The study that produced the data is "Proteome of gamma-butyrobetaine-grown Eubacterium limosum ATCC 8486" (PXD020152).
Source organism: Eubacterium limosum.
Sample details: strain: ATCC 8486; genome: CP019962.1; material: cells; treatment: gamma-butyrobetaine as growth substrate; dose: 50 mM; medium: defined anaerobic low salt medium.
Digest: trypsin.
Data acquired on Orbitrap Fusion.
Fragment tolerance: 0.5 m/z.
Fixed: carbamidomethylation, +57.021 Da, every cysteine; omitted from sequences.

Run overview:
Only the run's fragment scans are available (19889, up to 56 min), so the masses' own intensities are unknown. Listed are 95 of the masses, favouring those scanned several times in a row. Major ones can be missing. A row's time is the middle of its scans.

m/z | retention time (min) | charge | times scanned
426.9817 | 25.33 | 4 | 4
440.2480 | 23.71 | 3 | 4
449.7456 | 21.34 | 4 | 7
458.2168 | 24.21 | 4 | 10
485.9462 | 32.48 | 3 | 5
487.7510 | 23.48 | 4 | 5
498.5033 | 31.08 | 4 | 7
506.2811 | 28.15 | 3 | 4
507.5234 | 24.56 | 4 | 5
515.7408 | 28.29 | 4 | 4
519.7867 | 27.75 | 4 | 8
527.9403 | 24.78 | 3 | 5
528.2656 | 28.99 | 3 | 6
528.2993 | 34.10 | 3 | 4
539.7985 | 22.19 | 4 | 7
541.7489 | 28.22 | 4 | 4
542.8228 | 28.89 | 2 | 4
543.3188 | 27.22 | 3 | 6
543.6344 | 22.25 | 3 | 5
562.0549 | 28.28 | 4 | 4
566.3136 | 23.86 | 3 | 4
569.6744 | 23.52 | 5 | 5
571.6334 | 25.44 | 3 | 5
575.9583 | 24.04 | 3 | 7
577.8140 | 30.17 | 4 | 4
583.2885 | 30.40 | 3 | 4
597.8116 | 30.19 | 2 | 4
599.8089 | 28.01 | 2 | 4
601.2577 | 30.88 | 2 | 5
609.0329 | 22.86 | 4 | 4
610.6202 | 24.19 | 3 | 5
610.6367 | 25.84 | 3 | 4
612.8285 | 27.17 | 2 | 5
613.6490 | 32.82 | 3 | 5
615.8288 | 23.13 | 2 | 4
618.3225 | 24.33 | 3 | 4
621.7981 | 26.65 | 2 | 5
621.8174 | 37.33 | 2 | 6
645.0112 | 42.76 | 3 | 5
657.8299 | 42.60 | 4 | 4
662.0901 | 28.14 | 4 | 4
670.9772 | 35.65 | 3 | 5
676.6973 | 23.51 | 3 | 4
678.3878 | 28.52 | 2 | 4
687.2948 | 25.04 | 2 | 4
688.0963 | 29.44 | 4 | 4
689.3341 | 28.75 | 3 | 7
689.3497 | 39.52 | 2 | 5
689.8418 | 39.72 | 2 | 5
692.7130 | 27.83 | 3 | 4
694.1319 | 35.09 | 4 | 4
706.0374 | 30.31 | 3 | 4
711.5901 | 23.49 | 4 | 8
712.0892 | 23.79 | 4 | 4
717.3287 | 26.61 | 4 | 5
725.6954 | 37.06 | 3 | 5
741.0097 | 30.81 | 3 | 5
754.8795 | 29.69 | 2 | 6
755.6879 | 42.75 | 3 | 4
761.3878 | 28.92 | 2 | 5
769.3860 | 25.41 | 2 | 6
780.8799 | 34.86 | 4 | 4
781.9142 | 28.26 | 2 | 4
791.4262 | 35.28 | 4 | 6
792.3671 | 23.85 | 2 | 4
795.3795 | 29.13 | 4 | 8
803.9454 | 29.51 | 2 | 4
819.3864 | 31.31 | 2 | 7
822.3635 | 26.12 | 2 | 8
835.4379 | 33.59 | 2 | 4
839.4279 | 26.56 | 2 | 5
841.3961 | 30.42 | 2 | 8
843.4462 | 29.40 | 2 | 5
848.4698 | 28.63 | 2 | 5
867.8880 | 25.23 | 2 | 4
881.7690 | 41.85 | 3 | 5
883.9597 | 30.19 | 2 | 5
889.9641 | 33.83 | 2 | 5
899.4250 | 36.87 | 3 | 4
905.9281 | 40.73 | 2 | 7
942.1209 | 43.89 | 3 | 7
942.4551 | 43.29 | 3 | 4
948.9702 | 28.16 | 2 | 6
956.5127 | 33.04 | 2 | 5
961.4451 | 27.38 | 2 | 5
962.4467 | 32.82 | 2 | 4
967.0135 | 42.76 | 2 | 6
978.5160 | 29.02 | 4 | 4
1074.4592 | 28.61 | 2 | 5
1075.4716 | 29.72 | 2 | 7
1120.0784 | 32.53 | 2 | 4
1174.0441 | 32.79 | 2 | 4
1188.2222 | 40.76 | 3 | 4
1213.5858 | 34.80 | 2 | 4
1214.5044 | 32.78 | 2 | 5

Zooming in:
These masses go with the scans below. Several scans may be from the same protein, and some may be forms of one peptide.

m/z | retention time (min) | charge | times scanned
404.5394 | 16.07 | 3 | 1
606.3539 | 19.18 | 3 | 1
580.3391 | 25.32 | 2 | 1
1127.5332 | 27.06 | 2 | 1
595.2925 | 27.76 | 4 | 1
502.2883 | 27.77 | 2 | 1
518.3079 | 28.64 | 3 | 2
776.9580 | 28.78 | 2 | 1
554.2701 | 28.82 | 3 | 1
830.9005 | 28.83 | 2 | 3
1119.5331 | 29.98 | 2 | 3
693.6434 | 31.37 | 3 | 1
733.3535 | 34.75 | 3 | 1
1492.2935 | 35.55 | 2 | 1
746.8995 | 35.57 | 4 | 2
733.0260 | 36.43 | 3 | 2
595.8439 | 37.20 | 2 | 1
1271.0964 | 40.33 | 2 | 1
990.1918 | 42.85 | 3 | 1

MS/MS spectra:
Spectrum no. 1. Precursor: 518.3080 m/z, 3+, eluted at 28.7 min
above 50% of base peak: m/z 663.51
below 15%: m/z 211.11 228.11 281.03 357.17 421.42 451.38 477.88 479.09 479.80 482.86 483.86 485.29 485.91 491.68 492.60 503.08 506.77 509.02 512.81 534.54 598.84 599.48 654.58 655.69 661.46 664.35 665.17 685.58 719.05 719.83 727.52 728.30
Peak labels:
228.11 b2
421.42 y7(2+)
477.88 y8(2+)
598.84 y10(2+)
663.51 y11(2+)
727.52 y12(2+)
Candidates:
1. VQEEILSQIPLKR (confidence 99%)

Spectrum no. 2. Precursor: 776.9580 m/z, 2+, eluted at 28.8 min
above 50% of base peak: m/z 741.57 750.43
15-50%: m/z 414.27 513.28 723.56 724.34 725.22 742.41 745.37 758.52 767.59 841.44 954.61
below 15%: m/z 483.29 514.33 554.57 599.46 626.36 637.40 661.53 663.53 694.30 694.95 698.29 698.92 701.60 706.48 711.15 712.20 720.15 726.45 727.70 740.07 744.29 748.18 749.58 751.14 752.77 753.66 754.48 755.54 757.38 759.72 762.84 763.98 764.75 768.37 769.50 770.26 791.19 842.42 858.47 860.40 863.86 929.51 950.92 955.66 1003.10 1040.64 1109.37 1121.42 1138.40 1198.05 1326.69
Peak labels:
513.28 y4
514.33 y4 M+1
626.36 y5
663.53 y11(2+)
694.30 b6-H2O
727.70 y12(2+)
754.48 y6
841.44 y7
842.42 y7 M+1
954.61 y8
955.66 y8 M+1
1040.64 b9
Candidates:
1. VQEEILSQIPLKR (confidence 99%)

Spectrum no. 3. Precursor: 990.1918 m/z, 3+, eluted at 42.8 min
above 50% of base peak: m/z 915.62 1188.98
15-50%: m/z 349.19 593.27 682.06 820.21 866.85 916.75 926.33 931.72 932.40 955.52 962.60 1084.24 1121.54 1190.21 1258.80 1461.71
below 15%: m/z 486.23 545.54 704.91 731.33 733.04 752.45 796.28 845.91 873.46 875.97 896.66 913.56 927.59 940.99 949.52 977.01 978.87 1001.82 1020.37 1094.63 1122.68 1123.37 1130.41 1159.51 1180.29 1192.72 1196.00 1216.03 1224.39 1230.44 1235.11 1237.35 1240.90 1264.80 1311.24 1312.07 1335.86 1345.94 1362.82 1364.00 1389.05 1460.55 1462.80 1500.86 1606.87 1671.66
Peak labels:
349.19 y3
593.27 y5
682.06 b14(2+)
731.33 b15(2+)
796.28 b16(2+)
820.21 y7
915.62 b19-H2O(2+)
932.40 y8-NH3
949.52 y8
962.60 b10-H2O
1020.37 y9
1121.54 y10
1122.68 y10 M+1
1188.98 b24(2+)
1192.72 b12
1237.35 b25-H2O(2+)
1362.82 b14
1364.00 b14 M+1
1606.87 y15
Candidates:
1. VPVPTGSLTQLVAVVEGTVTAEQVN(deam)EAMK (confidence 80%)

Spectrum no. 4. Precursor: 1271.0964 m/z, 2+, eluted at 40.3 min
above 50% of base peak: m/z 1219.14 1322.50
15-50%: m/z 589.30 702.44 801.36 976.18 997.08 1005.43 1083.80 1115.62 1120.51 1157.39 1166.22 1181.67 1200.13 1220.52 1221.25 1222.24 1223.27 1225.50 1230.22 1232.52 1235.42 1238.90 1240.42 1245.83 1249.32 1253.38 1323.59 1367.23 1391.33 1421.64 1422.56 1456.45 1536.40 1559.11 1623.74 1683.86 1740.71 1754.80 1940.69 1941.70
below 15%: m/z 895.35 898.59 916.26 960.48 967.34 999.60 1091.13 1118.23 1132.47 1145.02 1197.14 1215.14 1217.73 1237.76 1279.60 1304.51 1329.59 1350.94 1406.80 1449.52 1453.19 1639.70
Peak labels:
589.30 y5
702.44 y6
801.36 y7
916.26 y8
1005.43 b10
1120.51 b11
1132.47 y10-H2O
1304.51 y12-H2O
1322.50 y12
1323.59 y12 M+1
1421.64 y13
1536.40 y14
1623.74 y15
1740.71 b17
1754.80 y16
1940.69 y18
1941.70 y18 M+1
Candidates:
1. SGVMLIGEMSDVN(deam)GSFDVLIDDAR (confidence 95%)

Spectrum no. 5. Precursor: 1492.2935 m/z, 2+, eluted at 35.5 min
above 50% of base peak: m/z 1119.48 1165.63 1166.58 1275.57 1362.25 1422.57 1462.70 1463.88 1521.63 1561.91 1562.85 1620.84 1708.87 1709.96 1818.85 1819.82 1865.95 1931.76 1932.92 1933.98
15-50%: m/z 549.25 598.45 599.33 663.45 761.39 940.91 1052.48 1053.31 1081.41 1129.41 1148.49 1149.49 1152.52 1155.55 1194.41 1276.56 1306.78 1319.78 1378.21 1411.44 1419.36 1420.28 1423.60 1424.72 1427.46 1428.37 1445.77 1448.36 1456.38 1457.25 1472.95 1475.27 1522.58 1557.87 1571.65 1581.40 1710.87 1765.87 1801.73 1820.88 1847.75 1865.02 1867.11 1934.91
Peak labels:
549.25 y5
598.45 b6
761.39 y7
1052.48 b11
1119.48 y10
1148.49 b12-NH3
1165.63 b12
1275.57 y12
1276.56 y12 M+1
1419.36 b28(2+) or y28-H2O(2+)
1422.57 y13
1423.60 y13 M+1
1445.77 b15-NH3
1462.70 b15
1521.63 y14
1522.58 y14 M+1
1561.91 b16
1562.85 b16 M+1
1620.84 y15
1708.87 b17
1709.96 b17 M+1
1765.87 b18
1818.85 y17
1819.82 y17 M+1
1865.02 b19
1865.95 b19 M+1
1931.76 y18
1932.92 y18 M+1
Candidates:
1. KVVISAPAGNDLPTVVFGVNEDVLTADDK (confidence 99%)

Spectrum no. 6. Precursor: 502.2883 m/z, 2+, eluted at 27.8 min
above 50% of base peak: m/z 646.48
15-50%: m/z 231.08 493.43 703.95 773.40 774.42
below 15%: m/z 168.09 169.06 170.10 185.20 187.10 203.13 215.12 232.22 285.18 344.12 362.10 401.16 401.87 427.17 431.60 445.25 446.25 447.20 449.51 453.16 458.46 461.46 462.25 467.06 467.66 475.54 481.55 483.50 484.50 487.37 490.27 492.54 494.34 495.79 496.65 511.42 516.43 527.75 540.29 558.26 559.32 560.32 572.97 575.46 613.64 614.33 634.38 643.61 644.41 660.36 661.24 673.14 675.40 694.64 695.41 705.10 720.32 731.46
Peak labels:
203.13 a2
231.08 b2
344.12 b3
427.17 b4-H2O
445.25 b4
446.25 y4
447.20 y4 M+1
493.43 precursor-H2O(2+)
540.29 b5-H2O
558.26 b5
559.32 y5
560.32 y5 M+1
660.36 y6
661.24 y6 M+1
773.40 y7
774.42 y7 M+1
Candidates:
1. TELTLN(deam)ALK (confidence 98%)

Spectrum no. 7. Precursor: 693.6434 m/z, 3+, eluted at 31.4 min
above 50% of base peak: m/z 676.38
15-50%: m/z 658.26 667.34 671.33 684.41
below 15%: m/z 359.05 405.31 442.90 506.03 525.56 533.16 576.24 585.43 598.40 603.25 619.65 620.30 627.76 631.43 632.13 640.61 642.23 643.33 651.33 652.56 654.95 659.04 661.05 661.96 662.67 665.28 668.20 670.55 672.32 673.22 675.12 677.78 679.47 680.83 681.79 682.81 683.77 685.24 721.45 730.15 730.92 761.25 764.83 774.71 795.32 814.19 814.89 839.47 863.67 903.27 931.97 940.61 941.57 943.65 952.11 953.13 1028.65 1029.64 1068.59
Peak labels:
405.31 y3
533.16 y4
620.30 y5
Candidates:
1. VVSWYDNEN(deam)SYTSQMVR (confidence 45%)
2. VVSWYDN(deam)ENSYTSQMVR (confidence 40%)
Positional isomers that this scan does not fully resolve.

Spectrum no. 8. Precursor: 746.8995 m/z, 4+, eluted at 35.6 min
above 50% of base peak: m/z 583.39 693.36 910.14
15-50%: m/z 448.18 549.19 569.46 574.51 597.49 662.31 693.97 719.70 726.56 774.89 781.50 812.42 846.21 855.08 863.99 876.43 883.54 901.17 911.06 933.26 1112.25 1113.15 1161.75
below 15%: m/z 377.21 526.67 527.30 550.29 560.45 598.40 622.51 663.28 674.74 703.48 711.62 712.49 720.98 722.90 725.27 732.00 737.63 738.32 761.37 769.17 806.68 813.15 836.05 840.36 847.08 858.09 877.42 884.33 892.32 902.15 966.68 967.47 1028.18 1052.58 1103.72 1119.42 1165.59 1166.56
Peak labels:
377.21 y3
448.18 y4
527.30 b5
549.19 y5
550.29 y5 M+1
560.45 y10(2+)
583.39 b12(2+)
662.31 y6
663.28 y6 M+1
722.90 b15-H2O(2+)
732.00 b15(2+)
761.37 y7 or y14(2+)
781.50 b16(2+)
855.08 b17(2+)
876.43 y8
877.42 y8 M+1
883.54 b18(2+)
910.14 y17(2+)
933.26 b19(2+)
966.68 y18(2+)
1052.58 b11
1112.25 b22(2+)
1119.42 y10
1161.75 b23(2+)
1165.59 b12
1166.56 b12 M+1
Candidates:
1. KVVISAPAGNDLPTVVFGVNEDVLTADDK picked at isotope +1 (confidence 99%)

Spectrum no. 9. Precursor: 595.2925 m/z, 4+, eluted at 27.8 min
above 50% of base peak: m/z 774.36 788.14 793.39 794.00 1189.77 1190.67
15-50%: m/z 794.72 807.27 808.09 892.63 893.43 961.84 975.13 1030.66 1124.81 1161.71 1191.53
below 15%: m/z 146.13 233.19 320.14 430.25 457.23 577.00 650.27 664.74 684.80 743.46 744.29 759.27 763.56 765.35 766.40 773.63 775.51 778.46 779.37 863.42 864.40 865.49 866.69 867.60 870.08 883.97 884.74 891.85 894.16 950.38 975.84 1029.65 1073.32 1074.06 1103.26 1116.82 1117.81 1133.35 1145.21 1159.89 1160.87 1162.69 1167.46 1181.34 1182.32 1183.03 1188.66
Peak labels: no ion series assigned
Candidates: no peptide assigned

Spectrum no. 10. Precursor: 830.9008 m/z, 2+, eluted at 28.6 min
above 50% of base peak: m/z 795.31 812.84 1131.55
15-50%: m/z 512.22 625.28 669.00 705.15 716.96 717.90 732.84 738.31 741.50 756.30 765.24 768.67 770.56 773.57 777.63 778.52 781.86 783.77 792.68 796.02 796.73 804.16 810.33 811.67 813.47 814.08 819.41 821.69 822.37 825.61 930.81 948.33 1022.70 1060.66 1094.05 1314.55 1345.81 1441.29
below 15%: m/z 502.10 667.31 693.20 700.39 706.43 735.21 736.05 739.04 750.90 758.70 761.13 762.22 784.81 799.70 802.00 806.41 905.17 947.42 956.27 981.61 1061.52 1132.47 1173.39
Peak labels:
512.22 b5-H2O
795.31 y14(2+)
821.69 precursor-H2O(2+)
947.42 y8
1060.66 y9
1061.52 y9 M+1
1131.55 y10
1132.47 y10 M+1
1314.55 b12
1345.81 y12
Candidates:
1. AN(deam)EDVALIEQETAEK (confidence 85%)

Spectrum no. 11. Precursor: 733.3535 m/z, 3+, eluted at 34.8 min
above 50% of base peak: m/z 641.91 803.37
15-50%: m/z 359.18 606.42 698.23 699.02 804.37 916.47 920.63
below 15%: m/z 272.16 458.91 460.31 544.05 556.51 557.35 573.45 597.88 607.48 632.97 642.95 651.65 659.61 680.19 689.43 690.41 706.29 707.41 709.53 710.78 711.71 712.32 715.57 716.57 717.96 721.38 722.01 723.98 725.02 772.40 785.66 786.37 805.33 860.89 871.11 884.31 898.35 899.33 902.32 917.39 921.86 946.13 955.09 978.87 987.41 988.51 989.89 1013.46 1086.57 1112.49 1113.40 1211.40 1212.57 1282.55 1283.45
Peak labels:
272.16 y2
359.18 y3
458.91 y8(2+)
460.31 y4
573.45 y5
606.42 b11(2+)
632.97 b12-H2O(2+)
641.91 b12(2+)
689.43 b13-H2O(2+)
698.23 b13(2+)
721.38 b7
786.37 y7-NH3
803.37 y7
804.37 y7 M+1
860.89 b16-H2O(2+)
884.31 b8
916.47 y8
917.39 y8 M+1
920.63 b17(2+)
955.09 b18-H2O(2+)
987.41 y9
988.51 y9 M+1
1013.46 b9
1086.57 y10
1112.49 b10
1113.40 b10 M+1
1211.40 b11
1282.55 b12
1283.45 b12 M+1
Candidates:
1. QMFGAEGYEVVAIN(deam)DLTSPR (confidence 85%)

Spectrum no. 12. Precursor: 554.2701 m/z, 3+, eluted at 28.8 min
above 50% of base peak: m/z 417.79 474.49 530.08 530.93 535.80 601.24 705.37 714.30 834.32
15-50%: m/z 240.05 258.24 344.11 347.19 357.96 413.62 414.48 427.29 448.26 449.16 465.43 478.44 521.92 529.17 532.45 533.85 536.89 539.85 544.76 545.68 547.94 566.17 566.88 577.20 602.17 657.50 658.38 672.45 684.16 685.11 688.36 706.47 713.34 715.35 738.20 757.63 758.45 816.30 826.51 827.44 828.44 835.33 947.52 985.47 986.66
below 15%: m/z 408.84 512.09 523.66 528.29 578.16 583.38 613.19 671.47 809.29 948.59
Peak labels:
347.19 y3
357.96 b7(2+)
408.84 y7-H2O(2+)
417.79 y7(2+)
448.26 y4
449.16 y4 M+1
474.49 y8(2+)
530.93 y9(2+)
533.85 b10-H2O(2+)
566.17 y10(2+)
577.20 y5
578.16 y5 M+1
601.24 b6
602.17 b6 M+1
705.37 y6
706.47 y6 M+1
714.30 b7
715.35 b7 M+1
738.20 y13(2+)
757.63 b14(2+)
827.44 b8
834.32 y7
835.33 y7 M+1
947.52 y8
948.59 y8 M+1
Candidates:
1. AN(deam)EDVALIEQETAEK (confidence 90%)

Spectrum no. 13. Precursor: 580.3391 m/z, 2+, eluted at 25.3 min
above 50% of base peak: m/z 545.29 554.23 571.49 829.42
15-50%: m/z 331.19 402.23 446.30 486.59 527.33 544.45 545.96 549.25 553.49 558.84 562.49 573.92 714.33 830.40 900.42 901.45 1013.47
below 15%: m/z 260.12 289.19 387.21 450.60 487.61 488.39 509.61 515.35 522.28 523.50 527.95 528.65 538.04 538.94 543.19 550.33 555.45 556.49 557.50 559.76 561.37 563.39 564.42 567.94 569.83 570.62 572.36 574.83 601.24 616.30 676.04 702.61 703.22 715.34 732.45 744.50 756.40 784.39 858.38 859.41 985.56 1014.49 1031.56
Against scan 6, this peptide measures about 156.10 Da heavier. The peaks in common include that scan's y4. Moved by the same mass: scan 6's b4 to 601.24 (b5 here), b5 to 714.33 (b6 here).
Peak labels:
260.12 y2
331.19 y3
446.30 y4
571.49 precursor-H2O(2+)
601.24 b5
714.33 b6
715.34 b6 M+1
756.40 y7-NH3
829.42 b7
830.40 b7 M+1
900.42 b8
901.45 b8 M+1
985.56 a9 or y9-H2O
1013.47 b9
1014.49 b9 M+1
Candidates:
1. RTELTLN(deam)ALK (confidence 99%)

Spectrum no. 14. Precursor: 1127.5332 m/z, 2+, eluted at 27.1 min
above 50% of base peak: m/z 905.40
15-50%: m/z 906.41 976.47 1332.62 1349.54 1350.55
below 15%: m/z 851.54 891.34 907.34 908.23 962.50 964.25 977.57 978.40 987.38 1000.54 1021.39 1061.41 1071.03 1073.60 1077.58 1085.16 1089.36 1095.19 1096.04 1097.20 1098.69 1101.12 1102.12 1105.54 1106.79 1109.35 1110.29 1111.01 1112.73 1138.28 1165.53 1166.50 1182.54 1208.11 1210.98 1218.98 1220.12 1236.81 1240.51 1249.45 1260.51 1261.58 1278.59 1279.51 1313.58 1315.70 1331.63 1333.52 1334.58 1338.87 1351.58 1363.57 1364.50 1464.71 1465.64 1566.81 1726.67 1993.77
Peak labels:
891.34 b9
905.40 y8
906.41 y8 M+1
976.47 y9
977.57 y9 M+1
987.38 b10-H2O
1021.39 y19(2+)
1089.36 y10
1165.53 b11
1166.50 b11 M+1
1249.45 y11
1260.51 b12-H2O
1278.59 b12
1279.51 b12 M+1
1331.63 b13-H2O
1332.62 b13-NH3
1333.52 b13-NH3 M+1
1349.54 b13
1350.55 b13 M+1
1363.57 y12
1364.50 y12 M+1
1464.71 y13
1993.77 b19
Candidates:
1. VISAASCTTNCLAPM(ox)ADTLNK (confidence 99%)

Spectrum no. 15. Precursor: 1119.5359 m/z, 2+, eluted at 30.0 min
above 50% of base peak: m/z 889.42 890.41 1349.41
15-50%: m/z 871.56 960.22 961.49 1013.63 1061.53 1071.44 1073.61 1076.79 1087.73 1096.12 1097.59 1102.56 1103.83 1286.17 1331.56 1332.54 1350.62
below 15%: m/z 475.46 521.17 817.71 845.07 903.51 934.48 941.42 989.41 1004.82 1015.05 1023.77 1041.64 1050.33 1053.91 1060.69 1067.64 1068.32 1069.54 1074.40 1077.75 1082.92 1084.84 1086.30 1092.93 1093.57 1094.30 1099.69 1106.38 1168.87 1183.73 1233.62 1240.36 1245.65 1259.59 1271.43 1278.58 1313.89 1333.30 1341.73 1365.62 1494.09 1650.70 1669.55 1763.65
Against scan 14, the neutral mass is about 15.99 Da lighter. The peaks in common include that scan's b12 and b13. Moved by the same mass, divided by the ion's charge: that scan's y8 to 889.42, y9 to 960.22, y10 to 1073.61, y11 to 1233.62, y19(2+) to 1013.63.
Peak labels:
475.46 y4
871.56 y8-H2O
889.42 y8
890.41 y8 M+1
934.48 y17(2+)
960.22 y9
1013.63 y19(2+)
1073.61 y10
1233.62 y11
1278.58 b12
1331.56 b13-H2O
1349.41 b13
1763.65 b17
Candidates:
1. VISAASCTTNCLAPMADTLNK (confidence 90%)

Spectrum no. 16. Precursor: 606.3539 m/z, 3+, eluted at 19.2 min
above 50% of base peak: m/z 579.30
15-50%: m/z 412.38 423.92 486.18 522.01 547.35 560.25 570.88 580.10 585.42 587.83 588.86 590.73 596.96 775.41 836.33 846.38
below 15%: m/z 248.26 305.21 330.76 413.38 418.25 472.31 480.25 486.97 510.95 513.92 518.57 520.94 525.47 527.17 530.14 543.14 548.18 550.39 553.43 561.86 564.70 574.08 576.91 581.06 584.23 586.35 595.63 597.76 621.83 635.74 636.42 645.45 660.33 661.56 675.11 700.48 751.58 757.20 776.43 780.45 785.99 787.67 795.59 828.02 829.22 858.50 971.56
Peak labels:
305.21 y3
330.76 y6(2+)
412.38 b4
413.38 b4 M+1
418.25 y4
423.92 y8(2+)
480.25 y9(2+)
486.18 b9(2+)
522.01 b10(2+)
547.35 y5
548.18 y5 M+1
579.30 b11(2+)
635.74 b12(2+)
660.33 y6
700.48 b13(2+)
757.20 b14(2+)
775.41 y7
776.43 y7 M+1
846.38 y8
858.50 b8
971.56 b9
Candidates:
1. KIGITPTFLADIELGTK (confidence 99%)

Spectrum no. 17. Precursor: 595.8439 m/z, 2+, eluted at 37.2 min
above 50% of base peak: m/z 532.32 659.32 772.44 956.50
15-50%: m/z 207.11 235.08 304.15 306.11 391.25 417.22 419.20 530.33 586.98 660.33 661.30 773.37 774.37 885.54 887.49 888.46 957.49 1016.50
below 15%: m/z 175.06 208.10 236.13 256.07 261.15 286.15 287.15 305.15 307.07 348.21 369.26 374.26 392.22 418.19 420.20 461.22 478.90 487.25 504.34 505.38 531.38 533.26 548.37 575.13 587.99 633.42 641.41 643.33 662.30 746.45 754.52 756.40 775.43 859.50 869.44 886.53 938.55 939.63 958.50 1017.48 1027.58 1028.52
Peak labels:
175.06 y1
207.11 a2
235.08 b2
304.15 y2
306.11 b3
391.25 a4
417.22 y3
418.19 y3 M+1
419.20 b4
420.20 b4 M+1
478.90 y8(2+)
504.34 a5
530.33 y4
531.38 y4 M+1
532.32 b5
533.26 b5 M+1
586.98 precursor-H2O(2+)
641.41 y5-H2O
643.33 b6-H2O
659.32 y5
660.33 y5 M+1
746.45 a7
754.52 y6-H2O
756.40 b7-H2O
772.44 y6
773.37 y6 M+1
859.50 a8
869.44 b8-H2O
885.54 y7
886.53 y7 M+1
887.49 b8
888.46 b8 M+1
938.55 y8-H2O
956.50 y8
957.49 y8 M+1
1016.50 b9
1017.48 b9 M+1
1027.58 y9
1028.52 y9 M+1
Candidates:
1. YAALLELLER (confidence 99%)

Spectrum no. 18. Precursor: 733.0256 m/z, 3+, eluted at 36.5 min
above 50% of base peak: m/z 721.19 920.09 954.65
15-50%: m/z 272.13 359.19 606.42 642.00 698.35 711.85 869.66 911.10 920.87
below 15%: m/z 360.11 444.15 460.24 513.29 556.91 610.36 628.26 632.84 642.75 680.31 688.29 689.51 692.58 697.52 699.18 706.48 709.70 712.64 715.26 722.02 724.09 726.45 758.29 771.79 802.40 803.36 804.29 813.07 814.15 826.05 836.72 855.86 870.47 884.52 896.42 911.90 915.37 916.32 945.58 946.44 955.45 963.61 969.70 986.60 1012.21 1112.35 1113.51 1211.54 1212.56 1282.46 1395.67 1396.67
Against scan 11, the neutral mass is about 0.98 Da lighter. Recurring here: scan 11's b11, b11(2+), b12, b12(2+), b13(2+), y2, y3 and y4.
Peak labels:
272.13 y2
359.19 y3
360.11 y3 M+1
460.24 y4
556.91 b10(2+)
606.42 b11(2+)
632.84 b12-H2O(2+)
642.00 b12(2+)
688.29 y6
698.35 b13(2+)
721.19 b7
722.02 b7 M+1
802.40 y7
803.36 y7 M+1
813.07 b15(2+)
869.66 b16(2+)
911.10 b17-H2O(2+)
915.37 y8
920.09 b17(2+)
954.65 b18-H2O(2+)
963.61 b18(2+)
969.70 y18(2+)
986.60 y9
1012.21 b19(2+)
1112.35 b10
1211.54 b11
1212.56 b11 M+1
1282.46 b12
1395.67 b13
Candidates:
1. QMFGAEGYEVVAINDLTSPR (confidence 99%)

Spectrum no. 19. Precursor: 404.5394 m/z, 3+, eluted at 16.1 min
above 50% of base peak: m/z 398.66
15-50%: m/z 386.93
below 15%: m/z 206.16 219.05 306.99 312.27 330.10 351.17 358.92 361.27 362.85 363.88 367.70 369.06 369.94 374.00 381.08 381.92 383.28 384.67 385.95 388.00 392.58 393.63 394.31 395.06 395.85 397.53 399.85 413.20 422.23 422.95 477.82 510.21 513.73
Peak labels:
206.16 y3(2+)
312.27 y2
384.67 y6(2+)
398.66 precursor-H2O(3+)
477.82 y8(2+)
Candidates:
1. EKADVEEVHR (confidence 90%)

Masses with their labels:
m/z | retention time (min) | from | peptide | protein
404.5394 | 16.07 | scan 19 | EKADVEEVHR | V-type ATP synthase subunit E family protein (A0AAC9QWA5)
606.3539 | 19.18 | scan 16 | KIGITPTFLADIELGTK | Anaerobic benzoate catabolism transcriptional regulator (A0A6N3G2T4)
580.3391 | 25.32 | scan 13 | RTELTLN(deam)ALK | V-type ATP synthase subunit E family protein (A0AAC9QWA5)
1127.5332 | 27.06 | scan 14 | VISAASCTTNCLAPM(ox)ADTLNK | gap
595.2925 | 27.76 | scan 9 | not assigned | -
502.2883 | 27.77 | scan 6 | TELTLN(deam)ALK | V-type ATP synthase subunit E family protein (A0AAC9QWA5)
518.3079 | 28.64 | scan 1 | VQEEILSQIPLKR | fabG
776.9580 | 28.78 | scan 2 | VQEEILSQIPLKR | fabG
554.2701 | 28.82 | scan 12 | AN(deam)EDVALIEQETAEK | V-type ATP synthase subunit E family protein (A0AAC9QWA5)
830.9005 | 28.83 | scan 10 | AN(deam)EDVALIEQETAEK | V-type ATP synthase subunit E family protein (A0AAC9QWA5)
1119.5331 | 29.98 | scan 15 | VISAASCTTNCLAPMADTLNK | gap
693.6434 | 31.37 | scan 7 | VVSWYDNEN(deam)SYTSQMVR (site uncertain) | gap
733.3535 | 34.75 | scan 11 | QMFGAEGYEVVAIN(deam)DLTSPR | gap
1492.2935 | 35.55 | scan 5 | KVVISAPAGNDLPTVVFGVNEDVLTADDK | gap
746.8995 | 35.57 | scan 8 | KVVISAPAGNDLPTVVFGVNEDVLTADDK picked at isotope +1 | gap
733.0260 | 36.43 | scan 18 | QMFGAEGYEVVAINDLTSPR | gap
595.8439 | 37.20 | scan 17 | YAALLELLER | a variant or close relative of Anaerobic benzoate catabolism transcriptional regulator (A0A6N3G2T4)
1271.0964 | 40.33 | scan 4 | SGVMLIGEMSDVN(deam)GSFDVLIDDAR | V-type ATP synthase subunit E family protein (A0AAC9QWA5)
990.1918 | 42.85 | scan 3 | VPVPTGSLTQLVAVVEGTVTAEQVN(deam)EAMK (uncertain) | gap, if the peptide is right

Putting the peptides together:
- Scans 4, 6, 10, 12, 13 and 19: 5 peptides of V-type ATP synthase subunit E family protein (B2M23_17655, A0AAC9QWA5). These scans cover residues 14-28, 39-48, 51-60 and 162-185 of its 201 residues.
- Scans 5, 7, 8, 11, 14, 15 and 18: 4 peptides of Glyceraldehyde-3-phosphate dehydrogenase (gap, A0AAC9QQJ1). These scans cover residues 20-39, 118-167 and 312-328 of its 337 residues. Scan 3 may belong here too.
- Scans 16 and 17: 2 peptides of Anaerobic benzoate catabolism transcriptional regulator (ELLFYP34_03669, A0A6N3G2T4) or of its close relatives.